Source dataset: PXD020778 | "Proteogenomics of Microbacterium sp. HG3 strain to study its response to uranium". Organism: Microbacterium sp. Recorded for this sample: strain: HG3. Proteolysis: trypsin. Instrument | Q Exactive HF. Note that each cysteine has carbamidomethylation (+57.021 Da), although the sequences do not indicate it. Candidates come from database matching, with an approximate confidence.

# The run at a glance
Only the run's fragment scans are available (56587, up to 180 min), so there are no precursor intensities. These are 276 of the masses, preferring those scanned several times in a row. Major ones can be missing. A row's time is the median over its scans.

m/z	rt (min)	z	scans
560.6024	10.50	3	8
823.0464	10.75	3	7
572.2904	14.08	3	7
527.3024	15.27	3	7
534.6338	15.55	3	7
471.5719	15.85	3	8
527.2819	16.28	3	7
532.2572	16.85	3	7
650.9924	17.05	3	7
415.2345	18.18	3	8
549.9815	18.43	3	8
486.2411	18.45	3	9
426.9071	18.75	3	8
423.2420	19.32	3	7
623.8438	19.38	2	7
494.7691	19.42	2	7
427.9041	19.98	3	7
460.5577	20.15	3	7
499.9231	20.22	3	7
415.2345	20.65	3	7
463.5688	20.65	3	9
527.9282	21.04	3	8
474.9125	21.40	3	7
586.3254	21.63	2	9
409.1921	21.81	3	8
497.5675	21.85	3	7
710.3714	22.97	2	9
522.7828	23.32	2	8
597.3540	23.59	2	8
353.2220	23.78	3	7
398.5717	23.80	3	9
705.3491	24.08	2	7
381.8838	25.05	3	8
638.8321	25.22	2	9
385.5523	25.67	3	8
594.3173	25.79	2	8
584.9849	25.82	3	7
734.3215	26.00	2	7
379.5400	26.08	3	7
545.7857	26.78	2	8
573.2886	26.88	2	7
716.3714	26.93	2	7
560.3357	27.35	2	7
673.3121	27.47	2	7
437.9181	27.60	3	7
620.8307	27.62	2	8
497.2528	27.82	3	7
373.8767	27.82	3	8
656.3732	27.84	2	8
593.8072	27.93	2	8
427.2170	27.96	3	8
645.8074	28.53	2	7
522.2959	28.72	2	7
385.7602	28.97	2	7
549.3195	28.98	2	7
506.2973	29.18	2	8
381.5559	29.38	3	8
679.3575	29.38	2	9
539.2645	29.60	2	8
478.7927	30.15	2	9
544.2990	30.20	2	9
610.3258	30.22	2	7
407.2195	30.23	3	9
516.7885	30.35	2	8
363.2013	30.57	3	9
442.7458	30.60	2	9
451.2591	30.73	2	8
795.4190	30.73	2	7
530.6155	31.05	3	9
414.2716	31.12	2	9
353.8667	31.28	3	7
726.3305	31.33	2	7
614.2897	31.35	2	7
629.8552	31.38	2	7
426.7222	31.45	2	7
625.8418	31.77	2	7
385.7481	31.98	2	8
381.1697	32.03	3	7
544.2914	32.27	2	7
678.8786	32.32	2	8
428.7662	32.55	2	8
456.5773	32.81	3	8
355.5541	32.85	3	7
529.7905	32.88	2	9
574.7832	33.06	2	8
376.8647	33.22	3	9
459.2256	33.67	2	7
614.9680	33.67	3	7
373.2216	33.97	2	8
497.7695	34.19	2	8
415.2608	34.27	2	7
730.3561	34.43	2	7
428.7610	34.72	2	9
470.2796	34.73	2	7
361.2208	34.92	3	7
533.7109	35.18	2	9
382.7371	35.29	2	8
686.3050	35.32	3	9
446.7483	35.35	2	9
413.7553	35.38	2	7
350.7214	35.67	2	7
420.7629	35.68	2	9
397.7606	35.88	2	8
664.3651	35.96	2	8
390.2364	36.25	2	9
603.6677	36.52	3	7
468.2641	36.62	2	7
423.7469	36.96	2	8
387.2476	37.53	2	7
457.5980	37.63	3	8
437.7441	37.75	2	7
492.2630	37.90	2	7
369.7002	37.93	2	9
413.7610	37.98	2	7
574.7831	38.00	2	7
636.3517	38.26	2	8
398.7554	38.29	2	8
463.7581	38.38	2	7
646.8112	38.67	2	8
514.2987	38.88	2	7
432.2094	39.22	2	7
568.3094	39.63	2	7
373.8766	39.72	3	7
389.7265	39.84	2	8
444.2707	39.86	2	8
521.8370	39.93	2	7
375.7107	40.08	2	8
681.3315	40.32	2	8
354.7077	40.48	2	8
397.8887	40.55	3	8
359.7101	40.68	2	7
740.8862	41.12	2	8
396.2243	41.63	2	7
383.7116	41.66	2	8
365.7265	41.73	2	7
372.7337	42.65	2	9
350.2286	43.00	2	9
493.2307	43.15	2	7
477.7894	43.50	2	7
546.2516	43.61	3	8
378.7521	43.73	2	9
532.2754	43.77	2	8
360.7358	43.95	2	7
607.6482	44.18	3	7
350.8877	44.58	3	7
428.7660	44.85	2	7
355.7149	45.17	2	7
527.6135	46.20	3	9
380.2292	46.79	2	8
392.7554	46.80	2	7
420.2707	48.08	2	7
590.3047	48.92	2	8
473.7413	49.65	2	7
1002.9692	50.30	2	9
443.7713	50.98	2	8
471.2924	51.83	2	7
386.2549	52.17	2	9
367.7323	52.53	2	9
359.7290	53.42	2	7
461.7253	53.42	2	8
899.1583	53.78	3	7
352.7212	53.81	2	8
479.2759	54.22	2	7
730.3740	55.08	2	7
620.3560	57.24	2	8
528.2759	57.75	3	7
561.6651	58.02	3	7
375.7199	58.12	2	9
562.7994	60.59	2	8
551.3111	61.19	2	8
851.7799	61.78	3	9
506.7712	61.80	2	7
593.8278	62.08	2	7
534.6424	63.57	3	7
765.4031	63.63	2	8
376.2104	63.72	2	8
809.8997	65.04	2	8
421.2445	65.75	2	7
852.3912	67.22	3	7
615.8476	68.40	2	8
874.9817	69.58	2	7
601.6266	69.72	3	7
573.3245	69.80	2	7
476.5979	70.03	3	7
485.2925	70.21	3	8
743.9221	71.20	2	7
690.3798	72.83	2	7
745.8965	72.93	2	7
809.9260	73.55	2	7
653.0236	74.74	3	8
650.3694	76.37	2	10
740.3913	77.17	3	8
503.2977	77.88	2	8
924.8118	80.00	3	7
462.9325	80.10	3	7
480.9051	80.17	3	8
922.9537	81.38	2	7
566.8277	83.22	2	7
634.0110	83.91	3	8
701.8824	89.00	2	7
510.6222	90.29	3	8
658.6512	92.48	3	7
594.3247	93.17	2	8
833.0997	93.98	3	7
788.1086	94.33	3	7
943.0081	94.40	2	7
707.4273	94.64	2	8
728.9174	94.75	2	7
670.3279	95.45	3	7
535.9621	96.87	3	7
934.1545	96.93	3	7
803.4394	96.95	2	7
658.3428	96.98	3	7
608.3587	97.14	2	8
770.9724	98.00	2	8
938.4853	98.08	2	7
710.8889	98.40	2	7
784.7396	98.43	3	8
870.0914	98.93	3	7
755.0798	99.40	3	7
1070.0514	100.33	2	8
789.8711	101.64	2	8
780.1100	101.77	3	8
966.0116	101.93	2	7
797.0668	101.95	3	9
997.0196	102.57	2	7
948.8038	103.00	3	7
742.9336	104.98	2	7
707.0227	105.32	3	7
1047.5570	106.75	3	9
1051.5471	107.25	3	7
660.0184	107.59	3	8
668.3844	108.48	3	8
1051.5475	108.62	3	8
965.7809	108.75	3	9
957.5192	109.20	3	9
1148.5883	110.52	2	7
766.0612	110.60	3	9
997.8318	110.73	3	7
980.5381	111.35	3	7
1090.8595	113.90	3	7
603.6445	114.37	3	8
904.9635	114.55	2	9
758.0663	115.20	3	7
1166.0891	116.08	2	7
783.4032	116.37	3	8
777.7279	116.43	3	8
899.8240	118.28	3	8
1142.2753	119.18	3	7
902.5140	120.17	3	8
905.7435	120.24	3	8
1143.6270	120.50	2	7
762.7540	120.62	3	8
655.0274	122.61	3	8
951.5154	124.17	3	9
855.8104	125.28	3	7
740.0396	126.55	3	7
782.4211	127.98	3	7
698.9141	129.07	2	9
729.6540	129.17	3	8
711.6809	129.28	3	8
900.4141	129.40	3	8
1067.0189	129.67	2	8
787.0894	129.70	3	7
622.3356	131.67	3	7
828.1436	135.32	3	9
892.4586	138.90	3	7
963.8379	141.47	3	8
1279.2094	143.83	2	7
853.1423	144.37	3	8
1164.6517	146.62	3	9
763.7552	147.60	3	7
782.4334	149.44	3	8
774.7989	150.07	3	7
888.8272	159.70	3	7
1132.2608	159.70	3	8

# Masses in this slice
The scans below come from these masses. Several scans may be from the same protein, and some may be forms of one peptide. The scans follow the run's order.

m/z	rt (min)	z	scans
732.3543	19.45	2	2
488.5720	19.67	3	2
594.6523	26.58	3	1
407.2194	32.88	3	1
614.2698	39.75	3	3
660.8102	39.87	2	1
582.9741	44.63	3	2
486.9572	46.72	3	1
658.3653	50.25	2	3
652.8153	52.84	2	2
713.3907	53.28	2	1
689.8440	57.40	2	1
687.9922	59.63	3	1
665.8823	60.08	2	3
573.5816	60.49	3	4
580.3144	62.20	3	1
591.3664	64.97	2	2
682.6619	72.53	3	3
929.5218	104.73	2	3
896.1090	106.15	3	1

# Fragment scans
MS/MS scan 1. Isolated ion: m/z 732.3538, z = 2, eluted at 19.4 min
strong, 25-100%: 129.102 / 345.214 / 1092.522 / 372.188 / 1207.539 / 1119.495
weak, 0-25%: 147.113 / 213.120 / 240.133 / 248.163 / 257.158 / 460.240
Matched peaks:
* 147.113 = y1+ +K
* 248.163 = y2+ +T
* 345.214 = y3+ +P
* 460.240 = y4+ +D
* 1092.522 = y10+
* 1207.539 = y11+ +D
* 257.158 = b2+ +KQ
* 372.188 = b3+ +D
* 1119.495 = b10+
* 129.102 = y1-H2O+
* 240.133 = b2-NH3+
Assignment: KQDPATDTFDPTK
Match confidence: very high, 99%

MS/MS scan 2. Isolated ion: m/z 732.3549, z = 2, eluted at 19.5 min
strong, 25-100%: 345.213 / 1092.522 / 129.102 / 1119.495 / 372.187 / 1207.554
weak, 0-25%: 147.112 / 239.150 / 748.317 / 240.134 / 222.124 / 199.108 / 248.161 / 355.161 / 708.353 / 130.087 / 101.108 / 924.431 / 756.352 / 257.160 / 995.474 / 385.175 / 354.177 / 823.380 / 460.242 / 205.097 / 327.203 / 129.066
Same precursor as scan 1 and at about the same time. Shared peaks include that scan's b3+, b10+, y1+, y2+, y3+, y4+, y10+ and y11+.
Matched peaks:
* 147.112 = y1+ +K
* 248.161 = y2+ +T
* 345.213 = y3+ +P
* 460.242 = y4+ +D
* 708.353 = y6+ +TF
* 823.380 = y7+ +D
* 924.431 = y8+ +T
* 995.474 = y9+ +A
* 1092.522 = y10+ +P
* 1207.554 = y11+ +D
* 257.160 = b2+ +KQ
* 372.187 = b3+ +D
* 756.352 = b7+
* 1119.495 = b10+ +TFD
* 129.102 = y1-H2O+
* 130.087 = y1-NH3+
* 327.203 = y3-H2O+
* 239.150 = b2-H2O+
* 240.134 = b2-NH3+
* 354.177 = b3-H2O+
* 355.161 = b3-NH3+
* 101.108 = a1+
* 199.108 = int(PT)
Assignment: KQDPATDTFDPTK
Match confidence: very high, 99%

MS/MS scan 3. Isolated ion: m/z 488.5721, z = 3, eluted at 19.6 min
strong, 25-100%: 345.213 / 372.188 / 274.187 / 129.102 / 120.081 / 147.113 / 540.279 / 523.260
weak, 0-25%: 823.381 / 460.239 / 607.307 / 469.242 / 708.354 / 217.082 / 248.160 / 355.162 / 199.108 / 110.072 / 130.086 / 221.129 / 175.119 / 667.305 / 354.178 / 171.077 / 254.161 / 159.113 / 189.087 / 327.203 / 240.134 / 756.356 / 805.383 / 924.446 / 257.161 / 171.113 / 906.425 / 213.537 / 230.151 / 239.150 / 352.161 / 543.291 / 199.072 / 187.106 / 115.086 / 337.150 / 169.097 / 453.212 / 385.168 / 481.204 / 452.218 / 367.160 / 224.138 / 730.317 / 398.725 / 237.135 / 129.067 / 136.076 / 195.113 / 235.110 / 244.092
Same neutral mass as scan 2, at another charge and at about the same time. The peaks in common include that scan's b3+, b7+, y1+, y2+, y3+, y4+, y6+ and y7+.
Matched peaks:
* 147.113 = y1+ +K
* 248.160 = y2+ +T
* 345.213 = y3+ +P
* 460.239 = y4+ +D
* 607.307 = y5+ +F
* 708.354 = y6+ +T
* 823.381 = y7+ +D
* 257.161 = b2+ +KQ
* 372.188 = b3+ +D
* 469.242 = b4+ +P
* 540.279 = b5+ +A
* 756.356 = b7+ +TD
* 129.102 = y1-H2O+
* 130.086 = y1-NH3+
* 230.151 = y2-H2O+
* 327.203 = y3-H2O+
* 906.425 = y8-H2O+
* 239.150 = b2-H2O+
* 240.134 = b2-NH3+
* 120.081 = b2-H2O++
* 354.178 = b3-H2O+
* 355.162 = b3-NH3+
* 452.218 = b4-NH3+
* 169.097 = int(PA)
* 171.113 = int(PT-CO)
* 189.087 = int(TD-CO)
* 199.072 = int(TD-H2O)
* 199.108 = int(PT)
* 217.082 = int(TD)
* 244.092 = int(QD)
Assignment: KQDPATDTFDPTK
Match confidence: very high, 99%

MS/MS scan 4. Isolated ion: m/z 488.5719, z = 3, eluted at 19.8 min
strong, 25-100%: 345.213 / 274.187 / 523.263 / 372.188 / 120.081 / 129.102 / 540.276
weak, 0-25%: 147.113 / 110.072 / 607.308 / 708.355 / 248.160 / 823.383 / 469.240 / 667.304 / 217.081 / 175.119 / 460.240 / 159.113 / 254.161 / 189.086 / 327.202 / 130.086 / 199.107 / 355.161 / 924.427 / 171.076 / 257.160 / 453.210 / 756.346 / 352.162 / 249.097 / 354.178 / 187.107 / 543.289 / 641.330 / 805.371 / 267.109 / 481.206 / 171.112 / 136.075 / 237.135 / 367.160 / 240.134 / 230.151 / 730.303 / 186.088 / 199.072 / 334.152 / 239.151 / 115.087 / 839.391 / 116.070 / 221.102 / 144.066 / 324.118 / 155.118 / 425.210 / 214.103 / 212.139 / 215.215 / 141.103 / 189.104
Same precursor as scan 3 and at about the same time. Recurring here: that scan's b7+, y1+, y2+, y3+, y4+, y5+, y6+ and y7+.
Matched peaks:
* 147.113 = y1+ +K
* 248.160 = y2+ +T
* 345.213 = y3+ +P
* 460.240 = y4+ +D
* 607.308 = y5+ +F
* 708.355 = y6+ +T
* 823.383 = y7+ +D
* 924.427 = y8+ +T
* 257.160 = b2+ +KQ
* 372.188 = b3+ +D
* 469.240 = b4+ +P
* 540.276 = b5+ +A
* 641.330 = b6+ +T
* 756.346 = b7+ +D
* 129.102 = y1-H2O+
* 130.086 = y1-NH3+
* 230.151 = y2-H2O+
* 116.070 = y2-NH3++
* 327.202 = y3-H2O+
* 805.371 = y7-H2O+
* 239.151 = b2-H2O+
* 240.134 = b2-NH3+
* 120.081 = b2-H2O++
* 354.178 = b3-H2O+
* 355.161 = b3-NH3+
* 839.391 = b8-H2O+
* 171.112 = int(PT-CO)
* 189.086 = int(TD-CO)
* 199.072 = int(TD-H2O)
* 199.107 = int(PT)
* 217.081 = int(TD)
Assignment: KQDPATDTFDPTK
Match confidence: very high, 99%

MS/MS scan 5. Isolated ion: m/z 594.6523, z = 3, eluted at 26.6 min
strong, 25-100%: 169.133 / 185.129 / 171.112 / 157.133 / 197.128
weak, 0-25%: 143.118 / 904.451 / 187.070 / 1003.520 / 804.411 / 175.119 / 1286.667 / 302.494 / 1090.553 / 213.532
Matched peaks:
* 175.119 = y1+ +R
* 904.451 = y8+
* 1003.520 = y9+ +V
* 1090.553 = y10+ +S
* 1286.667 = y12+ +PV
* 171.112 = b2+ +LG
* 804.411 = b16++
* 143.118 = a2+
Assignment: LGEPVPVSVAVHNHGNR
Match confidence: high, 90%

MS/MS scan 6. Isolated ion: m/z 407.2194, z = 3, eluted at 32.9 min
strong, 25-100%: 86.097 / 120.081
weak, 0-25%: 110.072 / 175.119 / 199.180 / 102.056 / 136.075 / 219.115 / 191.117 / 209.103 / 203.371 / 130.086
Matched peaks:
* 175.119 = y1+ +R
* 120.081 = imm. F
Assignment: TTVTAFPGVGNR
Match confidence: low, 45%
From: NTP pyrophosphohydrolase including oxidative damage repair enzyme (MTE01_18000, A0A4Y3QKY3, Microbacterium testaceum), if the peptide is right

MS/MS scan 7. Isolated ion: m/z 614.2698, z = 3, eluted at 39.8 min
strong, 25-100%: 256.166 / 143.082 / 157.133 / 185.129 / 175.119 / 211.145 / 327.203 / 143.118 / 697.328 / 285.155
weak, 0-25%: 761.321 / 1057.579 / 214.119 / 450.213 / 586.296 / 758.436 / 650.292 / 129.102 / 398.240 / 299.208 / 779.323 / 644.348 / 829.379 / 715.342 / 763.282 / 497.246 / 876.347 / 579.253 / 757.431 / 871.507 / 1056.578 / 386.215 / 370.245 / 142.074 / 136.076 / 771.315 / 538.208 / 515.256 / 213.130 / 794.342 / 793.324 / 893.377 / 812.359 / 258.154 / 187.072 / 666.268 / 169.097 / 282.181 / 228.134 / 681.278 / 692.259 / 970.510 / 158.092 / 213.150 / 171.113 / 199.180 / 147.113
Matched peaks: no ion series assigned
Assignment: no peptide assigned

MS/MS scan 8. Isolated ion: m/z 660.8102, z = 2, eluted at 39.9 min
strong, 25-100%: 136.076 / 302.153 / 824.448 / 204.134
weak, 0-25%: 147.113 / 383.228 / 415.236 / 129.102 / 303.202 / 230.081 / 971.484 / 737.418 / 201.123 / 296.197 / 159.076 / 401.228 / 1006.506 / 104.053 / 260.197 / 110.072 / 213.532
Matched peaks:
* 147.113 = y1+ +K
* 204.134 = y2+ +G
* 303.202 = y3+ +V
* 737.418 = y7+
* 824.448 = y8+ +S
* 971.484 = y9+ +M(ox)
* 129.102 = y1-H2O+
* 159.076 = a2+
* 104.053 = imm. M
* 136.076 = imm. Y
Assignment: DAYM(ox)SATYVVGK
Match confidence: very high, 99%

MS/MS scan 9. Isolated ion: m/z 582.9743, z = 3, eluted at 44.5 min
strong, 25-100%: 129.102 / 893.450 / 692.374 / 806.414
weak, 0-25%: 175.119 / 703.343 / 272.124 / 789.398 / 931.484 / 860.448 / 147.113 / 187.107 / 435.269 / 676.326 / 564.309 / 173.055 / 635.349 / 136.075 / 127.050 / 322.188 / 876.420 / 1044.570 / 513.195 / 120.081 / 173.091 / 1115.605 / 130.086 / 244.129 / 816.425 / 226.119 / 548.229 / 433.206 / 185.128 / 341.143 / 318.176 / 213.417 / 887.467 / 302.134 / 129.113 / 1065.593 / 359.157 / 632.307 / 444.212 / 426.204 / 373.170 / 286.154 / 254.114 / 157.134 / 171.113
Matched peaks:
* 147.113 = y1+ +K
* 318.176 = y3+ +GN
* 433.206 = y4+ +D
* 548.229 = y5+ +D
* 676.326 = y6+ +K
* 860.448 = y8+ +AL
* 931.484 = y9+ +A
* 1044.570 = y10+ +L
* 1115.605 = y11+ +A
* 632.307 = b6+
* 703.343 = b7+ +A
* 816.425 = b8+ +L
* 887.467 = b9+ +A
* 129.102 = y1-H2O+
* 130.086 = y1-NH3+
* 244.129 = y2-NH3+
* 302.134 = int(TAE)
* 373.170 = int(TAEA)
Assignment: KMTAEAALAALKDDGNK
Match confidence: very high, 99%
Looks chimeric with: GDVSNGAELFR/2 at m/z 582.79, with b2+ 173.055, y1+ 175.119, b3+ 272.124, y2+ 322.188, b4+ 359.157, y3+ 435.269, y4+ 564.309, y5+ 635.349, y6+ 692.374, y7+ 806.414, y8+ 893.450

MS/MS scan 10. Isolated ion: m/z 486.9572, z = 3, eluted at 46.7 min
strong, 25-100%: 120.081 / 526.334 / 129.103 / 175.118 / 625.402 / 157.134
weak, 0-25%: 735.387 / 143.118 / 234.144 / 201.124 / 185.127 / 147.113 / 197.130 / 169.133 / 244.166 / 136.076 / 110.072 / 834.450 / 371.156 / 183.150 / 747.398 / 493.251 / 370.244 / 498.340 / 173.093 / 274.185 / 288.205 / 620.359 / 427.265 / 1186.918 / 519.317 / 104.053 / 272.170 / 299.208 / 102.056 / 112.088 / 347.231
Matched peaks:
* 147.113 = y1+ +K
* 234.144 = y2+ +S
* 347.231 = y3+ +I
* 519.317 = y5+ +TA
* 620.359 = y6+ +T
* 735.387 = y7+ +D
* 834.450 = y8+ +V
* 299.208 = b3+ +KGL
* 370.244 = b4+ +A
* 427.265 = b5+ +G
* 526.334 = b6+ +V
* 625.402 = b7+ +V
* 129.103 = y1-H2O+
* 201.124 = y4-NH3++
* 498.340 = a6+
Assignment: KGLAGVVVDTTAISK
Match confidence: very high, 99%
From: Citrate synthase (F6W70_01640, A0AAD3ZYN8, Microbacterium maritypicum)

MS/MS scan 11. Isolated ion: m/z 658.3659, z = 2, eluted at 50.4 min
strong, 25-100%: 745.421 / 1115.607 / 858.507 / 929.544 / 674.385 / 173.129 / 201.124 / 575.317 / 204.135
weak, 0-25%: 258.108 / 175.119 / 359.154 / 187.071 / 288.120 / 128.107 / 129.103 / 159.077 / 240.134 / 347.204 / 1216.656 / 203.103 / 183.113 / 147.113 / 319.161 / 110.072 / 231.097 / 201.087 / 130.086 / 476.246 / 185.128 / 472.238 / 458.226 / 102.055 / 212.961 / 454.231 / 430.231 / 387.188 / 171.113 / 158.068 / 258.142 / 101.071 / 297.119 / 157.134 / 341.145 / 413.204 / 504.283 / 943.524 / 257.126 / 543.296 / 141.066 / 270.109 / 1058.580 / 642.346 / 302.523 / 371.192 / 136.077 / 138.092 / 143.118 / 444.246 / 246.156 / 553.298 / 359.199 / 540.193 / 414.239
Matched peaks:
* 175.119 = y1+ +R
* 246.156 = y2+ +A
* 347.204 = y3+ +T
* 476.246 = y4+ +E
* 575.317 = y5+ +V
* 674.385 = y6+ +V
* 745.421 = y7+ +A
* 858.507 = y8+ +L
* 929.544 = y9+ +A
* 1058.580 = y10+ +E
* 1115.607 = y11+ +G
* 1216.656 = y12+ +T
* 201.124 = b2+ +VT
* 258.142 = b3+ +G
* 387.188 = b4+ +E
* 458.226 = b5+ +A
* 642.346 = b7+ +LA
* 183.113 = b2-H2O+
* 240.134 = b3-H2O+
* 553.298 = b6-H2O+
* 173.129 = a2+
* 430.231 = a5+
* 141.066 = int(TG-H2O)
* 143.118 = int(AV-CO)
* 157.134 = int(AL-CO)
* 159.077 = int(TG)
* 171.113 = int(AV)
* 185.128 = int(AL)
* 187.071 = int(GE)
* 201.087 = int(EA)
* 203.103 = int(ET-CO)
* 231.097 = int(ET)
* 258.108 = int(GEA)
* 270.109 = int(TGE-H2O)
* 288.120 = int(TGE)
* 359.154 = int(TGEA)
* 371.192 = int(GEAL)
* 102.055 = imm. E
Assignment: VTGEALAVVETAR
Match confidence: very high, 99%

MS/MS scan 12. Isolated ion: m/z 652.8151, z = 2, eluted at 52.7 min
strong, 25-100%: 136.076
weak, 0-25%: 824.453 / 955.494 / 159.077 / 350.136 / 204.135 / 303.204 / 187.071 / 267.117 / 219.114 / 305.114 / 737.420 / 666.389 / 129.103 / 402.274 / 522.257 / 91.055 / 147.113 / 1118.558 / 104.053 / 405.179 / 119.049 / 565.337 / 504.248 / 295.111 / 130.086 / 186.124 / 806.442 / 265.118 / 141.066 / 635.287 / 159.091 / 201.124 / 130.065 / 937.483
Against scan 8, the neutral mass is about 15.99 Da lighter. Shared peaks include scan 8's y1+, y2+, y3+, y7+ and y8+. Moved by the same mass: scan 8's y9+ to 955.494.
Matched peaks:
* 147.113 = y1+ +K
* 204.135 = y2+ +G
* 303.204 = y3+ +V
* 402.274 = y4+ +V
* 565.337 = y5+ +Y
* 666.389 = y6+ +T
* 737.420 = y7+ +A
* 824.453 = y8+ +S
* 955.494 = y9+ +M
* 1118.558 = y10+ +Y
* 187.071 = b2+ +DA
* 350.136 = b3+ +Y
* 129.103 = y1-H2O+
* 130.086 = y1-NH3+
* 186.124 = y2-H2O+
* 806.442 = y8-H2O+
* 937.483 = y9-H2O+
* 159.077 = a2+
* 265.118 = int(TY)
* 267.117 = int(YM-CO)
* 295.111 = int(YM)
* 104.053 = imm. M
* 136.076 = imm. Y
Assignment: DAYMSATYVVGK
Match confidence: very high, 99%

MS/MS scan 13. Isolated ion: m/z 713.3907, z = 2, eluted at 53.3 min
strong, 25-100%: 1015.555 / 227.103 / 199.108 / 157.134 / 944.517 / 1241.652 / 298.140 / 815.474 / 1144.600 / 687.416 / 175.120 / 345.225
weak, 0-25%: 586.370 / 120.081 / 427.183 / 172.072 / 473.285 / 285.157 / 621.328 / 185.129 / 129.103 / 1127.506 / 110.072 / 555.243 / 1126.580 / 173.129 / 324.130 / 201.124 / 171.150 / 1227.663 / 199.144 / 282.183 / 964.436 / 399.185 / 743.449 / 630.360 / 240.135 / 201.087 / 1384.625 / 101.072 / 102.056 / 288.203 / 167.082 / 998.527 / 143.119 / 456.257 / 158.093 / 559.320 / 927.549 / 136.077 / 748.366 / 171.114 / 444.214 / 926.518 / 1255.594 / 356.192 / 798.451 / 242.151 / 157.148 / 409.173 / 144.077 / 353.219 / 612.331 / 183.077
Matched peaks:
* 175.120 = y1+ +R
* 288.203 = y2+ +I
* 345.225 = y3+ +G
* 473.285 = y4+ +Q
* 586.370 = y5+ +L
* 687.416 = y6+ +T
* 815.474 = y7+ +Q
* 944.517 = y8+ +E
* 1015.555 = y9+ +A
* 1144.600 = y10+ +E
* 1241.652 = y11+ +P
* 621.328 = y11++
* 185.129 = b2+ +AL
* 282.183 = b3+ +P
* 158.093 = y1-NH3+
* 456.257 = y4-NH3+
* 798.451 = y7-NH3+
* 998.527 = y9-NH3+
* 1126.580 = y10-H2O+
* 157.134 = a2+
* 143.119 = int(GI-CO)
* 171.114 = int(GI)
* 183.077 = int(EA-H2O)
* 199.108 = int(PE-CO)
* 201.087 = int(EA)
* 227.103 = int(PE)
* 242.151 = int(LQ)
* 298.140 = int(PEA)
* 427.183 = int(PEAE)
* 555.243 = int(PEAEQ)
* 101.072 = imm. Q
* 102.056 = imm. E
Assignment: ALPEAEQTLQGIR
Match confidence: very high, 99%

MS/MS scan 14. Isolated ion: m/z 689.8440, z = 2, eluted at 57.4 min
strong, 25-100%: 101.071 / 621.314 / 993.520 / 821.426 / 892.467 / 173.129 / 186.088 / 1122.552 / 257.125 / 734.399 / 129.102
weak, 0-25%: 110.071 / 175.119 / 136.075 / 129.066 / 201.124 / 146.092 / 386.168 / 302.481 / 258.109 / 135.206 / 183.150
Matched peaks:
* 175.119 = y1+ +R
* 621.314 = y4+ +PYW
* 734.399 = y5+ +L
* 821.426 = y6+ +S
* 892.467 = y7+ +A
* 993.520 = y8+ +T
* 1122.552 = y9+ +E
* 129.066 = b2+ +AG
* 257.125 = b3+ +Q
* 386.168 = b4+ +E
* 101.071 = a2+
* 173.129 = int(SL-CO)
* 186.088 = int(GQ)
* 201.124 = int(SL)
* 258.109 = int(QE)
* 136.075 = imm. Y
Assignment: AGQETASLPYWR
Match confidence: very high, 99%

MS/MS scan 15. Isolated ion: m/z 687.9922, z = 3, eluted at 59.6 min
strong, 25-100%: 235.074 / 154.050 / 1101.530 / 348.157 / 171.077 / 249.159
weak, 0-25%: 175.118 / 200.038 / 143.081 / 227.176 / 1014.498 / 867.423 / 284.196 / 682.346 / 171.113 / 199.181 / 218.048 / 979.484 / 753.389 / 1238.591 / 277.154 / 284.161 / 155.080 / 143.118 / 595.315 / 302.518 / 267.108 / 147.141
Matched peaks:
* 175.118 = y1+ +R
* 595.315 = y5+
* 682.346 = y6+ +S
* 753.389 = y7+ +A
* 867.423 = y8+ +N
* 1014.498 = y9+ +F
* 1101.530 = y10+ +S
* 1238.591 = y11+ +H
* 235.074 = b2+ +SM(ox)
* 348.157 = b3+ +I
* 171.077 = b2-CH4SO+
* 284.161 = b3-CH4SO+
* 199.181 = int(IL-CO)
* 227.176 = int(IL)
* 249.159 = int(LY-CO)
* 267.108 = int(EH)
* 277.154 = int(LY)
Assignment: SM(ox)ILYAEHSFNASTFTAR
Match confidence: very high, 99%
From: Citrate synthase (F6W70_01640, A0AAD3ZYN8, Microbacterium maritypicum)

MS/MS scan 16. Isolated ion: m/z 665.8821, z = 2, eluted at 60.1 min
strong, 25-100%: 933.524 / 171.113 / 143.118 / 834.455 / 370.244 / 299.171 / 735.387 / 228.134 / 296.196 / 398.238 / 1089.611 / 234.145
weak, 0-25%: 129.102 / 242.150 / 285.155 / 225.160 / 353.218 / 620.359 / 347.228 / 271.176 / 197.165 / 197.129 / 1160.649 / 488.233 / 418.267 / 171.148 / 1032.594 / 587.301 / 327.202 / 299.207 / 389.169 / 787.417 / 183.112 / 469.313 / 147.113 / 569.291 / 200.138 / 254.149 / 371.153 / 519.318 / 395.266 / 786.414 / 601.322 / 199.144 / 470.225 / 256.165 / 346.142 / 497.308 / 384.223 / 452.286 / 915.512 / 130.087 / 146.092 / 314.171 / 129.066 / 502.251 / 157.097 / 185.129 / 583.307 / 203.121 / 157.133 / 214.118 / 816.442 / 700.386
Against scan 10, the neutral mass is about 128.10 Da lighter. Shared peaks include that scan's y1+, y2+, y3+, y5+, y6+, y7+ and y8+. Shifted by that mass: scan 10's b3+ to 171.113 (b2+ here), b4+ to 242.150 (b3+ here), b5+ to 299.171 (b4+ here), b6+ to 398.238 (b5+ here), b7+ to 497.308 (b6+ here).
Matched peaks:
* 147.113 = y1+ +K
* 234.145 = y2+ +S
* 347.228 = y3+ +I
* 418.267 = y4+ +A
* 519.318 = y5+ +T
* 620.359 = y6+ +T
* 735.387 = y7+ +D
* 834.455 = y8+ +V
* 933.524 = y9+ +V
* 1032.594 = y10+ +V
* 1089.611 = y11+ +G
* 1160.649 = y12+ +A
* 171.113 = b2+ +GL
* 242.150 = b3+ +A
* 299.171 = b4+ +G
* 398.238 = b5+ +V
* 497.308 = b6+ +V
* 129.102 = y1-H2O+
* 130.087 = y1-NH3+
* 816.442 = y8-H2O+
* 915.512 = y9-H2O+
* 143.118 = a2+
* 271.176 = a4+
* 370.244 = a5+
* 469.313 = a6+
* 129.066 = int(AG)
* 157.097 = int(GV)
* 157.133 = int(LA-CO)
* 171.148 = int(VV-CO)
* 185.129 = int(LA)
* 199.144 = int(VV)
* 228.134 = int(AGV)
* 256.165 = int(GVV)
* 314.171 = int(VVD)
* 327.202 = int(AGVV)
* 389.169 = int(DTTA)
Assignment: GLAGVVVDTTAISK
Match confidence: very high, 99%
From: Citrate synthase (F6W70_01640, A0AAD3ZYN8, Microbacterium maritypicum)

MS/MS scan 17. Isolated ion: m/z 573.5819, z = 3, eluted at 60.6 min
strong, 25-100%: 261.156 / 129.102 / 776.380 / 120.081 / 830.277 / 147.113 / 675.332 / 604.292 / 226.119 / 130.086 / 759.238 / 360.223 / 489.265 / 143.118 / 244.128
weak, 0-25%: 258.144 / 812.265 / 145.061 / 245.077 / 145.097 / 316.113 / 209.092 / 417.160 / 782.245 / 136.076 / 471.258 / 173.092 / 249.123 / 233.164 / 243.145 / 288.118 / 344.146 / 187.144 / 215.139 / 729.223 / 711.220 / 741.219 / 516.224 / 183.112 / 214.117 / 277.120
Matched peaks: no ion series assigned
Assignment: not identified

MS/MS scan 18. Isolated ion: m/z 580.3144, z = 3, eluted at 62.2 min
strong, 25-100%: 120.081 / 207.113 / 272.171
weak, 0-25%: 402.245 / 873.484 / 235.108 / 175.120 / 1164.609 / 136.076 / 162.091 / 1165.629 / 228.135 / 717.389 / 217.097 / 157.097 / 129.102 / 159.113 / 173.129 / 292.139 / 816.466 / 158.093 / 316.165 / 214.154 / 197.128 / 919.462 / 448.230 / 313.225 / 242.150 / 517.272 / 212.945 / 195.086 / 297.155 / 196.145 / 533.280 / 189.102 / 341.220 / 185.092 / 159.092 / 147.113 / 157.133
Matched peaks:
* 175.120 = y1+ +R
* 402.245 = y4+ +GVA
* 517.272 = y5+ +D
* 717.389 = y7+ +SI
* 816.466 = y8+ +V
* 873.484 = y9+ +G
* 1164.609 = y12+ +PGH
* 235.108 = b2+ +FS
* 158.093 = y1-NH3+
* 217.097 = b2-H2O+
* 316.165 = b3-H2O+
* 207.113 = a2+
* 129.102 = int(VG-CO)
* 157.097 = int(VG)
* 195.086 = int(GH)
* 228.135 = int(VGA)
* 242.150 = int(GAL)
* 292.139 = int(PGH)
* 341.220 = int(VGAL)
* 448.230 = int(PGHGV)
* 120.081 = imm. F
Assignment: FSVGALPGHGVSIDGVAR
Match confidence: high, 90%
From: Flagellar hook-associated protein 1 (flgK, A0AAJ5VCY2, Microbacterium maritypicum)

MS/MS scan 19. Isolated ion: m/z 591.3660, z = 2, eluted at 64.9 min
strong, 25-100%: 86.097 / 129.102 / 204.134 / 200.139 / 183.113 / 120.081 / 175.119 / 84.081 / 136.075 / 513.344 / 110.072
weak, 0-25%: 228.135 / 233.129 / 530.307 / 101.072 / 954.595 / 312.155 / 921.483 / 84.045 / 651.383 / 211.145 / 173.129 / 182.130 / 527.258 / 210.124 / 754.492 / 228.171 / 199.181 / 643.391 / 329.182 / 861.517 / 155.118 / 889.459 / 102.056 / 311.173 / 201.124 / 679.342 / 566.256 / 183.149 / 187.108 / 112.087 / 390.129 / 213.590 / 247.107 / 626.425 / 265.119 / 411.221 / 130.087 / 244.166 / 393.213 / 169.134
Matched peaks:
* 204.134 = y2+ +KG
* 513.344 = y5+ +PLV
* 626.425 = y6+ +L
* 754.492 = y7+ +Q
* 954.595 = y9+ +TV
* 228.135 = b2+ +QV
* 329.182 = b3+ +T
* 187.108 = y2-NH3+
* 210.124 = b2-H2O+
* 311.173 = b3-H2O+
* 312.155 = b3-NH3+
* 411.221 = b4-NH3+
* 651.383 = b6-H2O+
* 861.517 = b8-H2O+
* 101.072 = a1+
* 200.139 = a2+
* 84.045 = imm. Q-NH3
* 84.081 = imm. K-NH3
* 86.097 = imm. L/I
Assignment: QVTVQLPLVKG
Match confidence: very high, 99%

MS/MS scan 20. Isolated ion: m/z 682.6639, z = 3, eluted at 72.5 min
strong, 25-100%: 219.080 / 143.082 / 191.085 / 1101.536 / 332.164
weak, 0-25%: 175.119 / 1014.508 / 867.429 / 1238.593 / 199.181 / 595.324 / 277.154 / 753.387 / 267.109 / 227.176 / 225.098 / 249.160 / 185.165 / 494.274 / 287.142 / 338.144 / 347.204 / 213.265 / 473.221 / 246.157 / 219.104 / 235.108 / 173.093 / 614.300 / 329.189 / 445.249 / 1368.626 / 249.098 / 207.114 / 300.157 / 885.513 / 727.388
Compared with scan 15, the neutral mass is about 15.98 Da lighter. Shared peaks include that scan's y1+, y5+, y7+, y8+, y9+, y10+ and y11+. Shifted by that mass: that scan's b3+ to 332.164.
Matched peaks:
* 175.119 = y1+ +R
* 246.157 = y2+ +A
* 347.204 = y3+ +T
* 494.274 = y4+ +F
* 595.324 = y5+ +T
* 753.387 = y7+ +AS
* 867.429 = y8+ +N
* 1014.508 = y9+ +F
* 1101.536 = y10+ +S
* 1238.593 = y11+ +H
* 219.080 = b2+ +SM
* 332.164 = b3+ +I
* 445.249 = b4+ +L
* 329.189 = y3-H2O+
* 191.085 = a2+
* 173.093 = int(TA)
* 199.181 = int(IL-CO)
* 207.114 = int(YA-CO)
* 225.098 = int(HS)
* 227.176 = int(IL)
* 235.108 = int(YA)
* 249.098 = int(EH-H2O)
* 249.160 = int(LY-CO)
* 267.109 = int(EH)
* 277.154 = int(LY)
* 338.144 = int(AEH)
Assignment: SMILYAEHSFNASTFTAR
Match confidence: very high, 99%
From: Citrate synthase (F6W70_01640, A0AAD3ZYN8, Microbacterium maritypicum)

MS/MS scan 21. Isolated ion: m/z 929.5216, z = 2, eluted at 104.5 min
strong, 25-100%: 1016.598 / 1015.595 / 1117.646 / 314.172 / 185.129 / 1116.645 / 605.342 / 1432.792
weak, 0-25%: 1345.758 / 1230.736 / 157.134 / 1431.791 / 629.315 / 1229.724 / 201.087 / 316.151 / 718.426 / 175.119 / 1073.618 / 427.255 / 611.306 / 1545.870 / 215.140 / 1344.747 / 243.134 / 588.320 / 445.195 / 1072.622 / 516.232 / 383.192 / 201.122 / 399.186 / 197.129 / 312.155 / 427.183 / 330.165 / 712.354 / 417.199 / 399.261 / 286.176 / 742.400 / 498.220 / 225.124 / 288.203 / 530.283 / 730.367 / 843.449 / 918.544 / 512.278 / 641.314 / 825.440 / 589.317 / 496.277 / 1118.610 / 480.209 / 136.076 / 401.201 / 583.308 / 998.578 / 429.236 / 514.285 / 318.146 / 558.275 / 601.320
Matched peaks:
* 175.119 = y1+ +R
* 288.203 = y2+ +L
* 605.342 = y5+ +PGY
* 718.426 = y6+ +L
* 918.544 = y8+ +SL
* 1015.595 = y9+ +P
* 1116.645 = y10+ +T
* 1229.724 = y11+ +I
* 1344.747 = y12+ +D
* 1431.791 = y13+ +S
* 185.129 = b2+ +LA
* 314.172 = b3+ +E
* 427.255 = b4+ +L
* 514.285 = b5+ +S
* 629.315 = b6+ +D
* 742.400 = b7+ +I
* 843.449 = b8+ +T
* 588.320 = y5-NH3+
* 998.578 = y9-NH3+
* 496.277 = b5-H2O+
* 611.306 = b6-H2O+
* 825.440 = b8-H2O+
* 157.134 = a2+
* 286.176 = a3+
* 399.261 = a4+
* 601.320 = a6+
* 197.129 = int(IT-H2O)
* 201.087 = int(AE)
* 201.122 = int(LS)
* 215.140 = int(IT)
* 225.124 = int(EL-H2O)
* 243.134 = int(EL)
* 312.155 = int(ELS-H2O)
* 316.151 = int(LSD)
* 318.146 = int(PGY)
* 330.165 = int(ELS)
* 401.201 = int(AELS)
* 417.199 = int(SDIT)
* 429.236 = int(LSDI)
* 445.195 = int(ELSD)
* 136.076 = imm. Y
* 1016.598 = y9+ M+1
Assignment: LAELSDITPSLLPGYLR
Match confidence: very high, 99%

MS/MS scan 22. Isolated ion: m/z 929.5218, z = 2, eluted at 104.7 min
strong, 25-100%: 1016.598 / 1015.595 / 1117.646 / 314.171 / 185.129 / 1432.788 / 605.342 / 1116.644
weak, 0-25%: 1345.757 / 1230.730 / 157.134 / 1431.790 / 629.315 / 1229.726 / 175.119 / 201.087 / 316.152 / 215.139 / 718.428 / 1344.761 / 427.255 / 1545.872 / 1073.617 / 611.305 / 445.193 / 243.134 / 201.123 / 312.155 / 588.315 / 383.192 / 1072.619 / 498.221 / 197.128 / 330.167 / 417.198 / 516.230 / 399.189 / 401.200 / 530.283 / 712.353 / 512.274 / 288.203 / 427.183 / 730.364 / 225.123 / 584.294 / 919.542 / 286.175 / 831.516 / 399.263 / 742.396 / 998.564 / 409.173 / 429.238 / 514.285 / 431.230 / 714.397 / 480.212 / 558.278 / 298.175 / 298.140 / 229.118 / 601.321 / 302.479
Same precursor as scan 21 and at about the same time. The peaks in common include scan 21's y2+, y5+, y6+, y9+, y10+, y11+, y12+ and y13+.
Matched peaks:
* 175.119 = y1+ +R
* 288.203 = y2+ +L
* 605.342 = y5+ +PGY
* 718.428 = y6+ +L
* 831.516 = y7+ +L
* 1015.595 = y9+ +PS
* 1116.644 = y10+ +T
* 1229.726 = y11+ +I
* 1344.761 = y12+ +D
* 1431.790 = y13+ +S
* 185.129 = b2+ +LA
* 314.171 = b3+ +E
* 427.255 = b4+ +L
* 514.285 = b5+ +S
* 629.315 = b6+ +D
* 742.396 = b7+ +I
* 588.315 = y5-NH3+
* 998.564 = y9-NH3+
* 611.305 = b6-H2O+
* 157.134 = a2+
* 286.175 = a3+
* 399.263 = a4+
* 601.321 = a6+
* 197.128 = int(IT-H2O)
* 201.087 = int(AE)
* 201.123 = int(LS)
* 215.139 = int(IT)
* 225.123 = int(EL-H2O)
* 229.118 = int(DI)
* 243.134 = int(EL)
* 298.140 = int(LSD-H2O)
* 298.175 = int(PSL)
* 312.155 = int(ELS-H2O)
* 316.152 = int(LSD)
* 330.167 = int(ELS)
* 401.200 = int(AELS)
* 417.198 = int(SDIT)
* 429.238 = int(LSDI)
* 431.230 = int(LPGY)
* 445.193 = int(ELSD)
* 1016.598 = y9+ M+1
Assignment: LAELSDITPSLLPGYLR
Match confidence: very high, 99%

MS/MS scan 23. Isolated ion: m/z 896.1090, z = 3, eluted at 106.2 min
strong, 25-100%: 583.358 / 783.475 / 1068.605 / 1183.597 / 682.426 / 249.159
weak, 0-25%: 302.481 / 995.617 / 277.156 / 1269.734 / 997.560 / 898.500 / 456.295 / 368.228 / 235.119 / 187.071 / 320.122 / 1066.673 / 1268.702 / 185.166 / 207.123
Matched peaks:
* 583.358 = y5+
* 682.426 = y6+ +V
* 783.475 = y7+ +T
* 1066.673 = y10+ +AVI
* 277.156 = b2+ +YL
* 368.228 = y3-NH3+
* 249.159 = a2+
* 187.071 = int(EG)
Assignment: YLASSDYGDTEGFDVAVITVPTPLR
Match confidence: high, 90%

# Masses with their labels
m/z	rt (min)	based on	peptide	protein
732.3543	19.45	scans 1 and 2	KQDPATDTFDPTK	-
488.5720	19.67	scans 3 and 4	KQDPATDTFDPTK	-
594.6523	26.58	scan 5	LGEPVPVSVAVHNHGNR	-
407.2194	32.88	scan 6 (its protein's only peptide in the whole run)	TTVTAFPGVGNR (only a guess)	NTP pyrophosphohydrolase including oxidative damage repair enzyme (A0A4Y3QKY3), if the peptide is right (rests on one peptide)
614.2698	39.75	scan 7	unassigned	-
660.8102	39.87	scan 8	DAYM(ox)SATYVVGK	-
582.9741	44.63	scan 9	KMTAEAALAALKDDGNK	-
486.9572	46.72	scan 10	KGLAGVVVDTTAISK	Citrate synthase (A0AAD3ZYN8)
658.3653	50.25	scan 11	VTGEALAVVETAR	-
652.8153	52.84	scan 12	DAYMSATYVVGK	-
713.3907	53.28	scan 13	ALPEAEQTLQGIR	-
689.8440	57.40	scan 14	AGQETASLPYWR	-
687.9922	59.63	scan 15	SM(ox)ILYAEHSFNASTFTAR	Citrate synthase (A0AAD3ZYN8)
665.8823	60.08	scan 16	GLAGVVVDTTAISK	Citrate synthase (A0AAD3ZYN8)
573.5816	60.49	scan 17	unassigned	-
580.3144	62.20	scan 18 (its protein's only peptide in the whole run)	FSVGALPGHGVSIDGVAR	flgK (rests on one peptide)
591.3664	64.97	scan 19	QVTVQLPLVKG	-
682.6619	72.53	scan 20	SMILYAEHSFNASTFTAR	Citrate synthase (A0AAD3ZYN8)
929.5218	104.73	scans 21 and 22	LAELSDITPSLLPGYLR	-
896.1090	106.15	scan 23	YLASSDYGDTEGFDVAVITVPTPLR	-

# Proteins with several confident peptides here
- Scans 10, 15, 16 and 20: 3 peptides of Citrate synthase (F6W70_01640, A0AAD3ZYN8, Microbacterium maritypicum). These scans cover residues 8-22 and 186-203 of its 377 residues.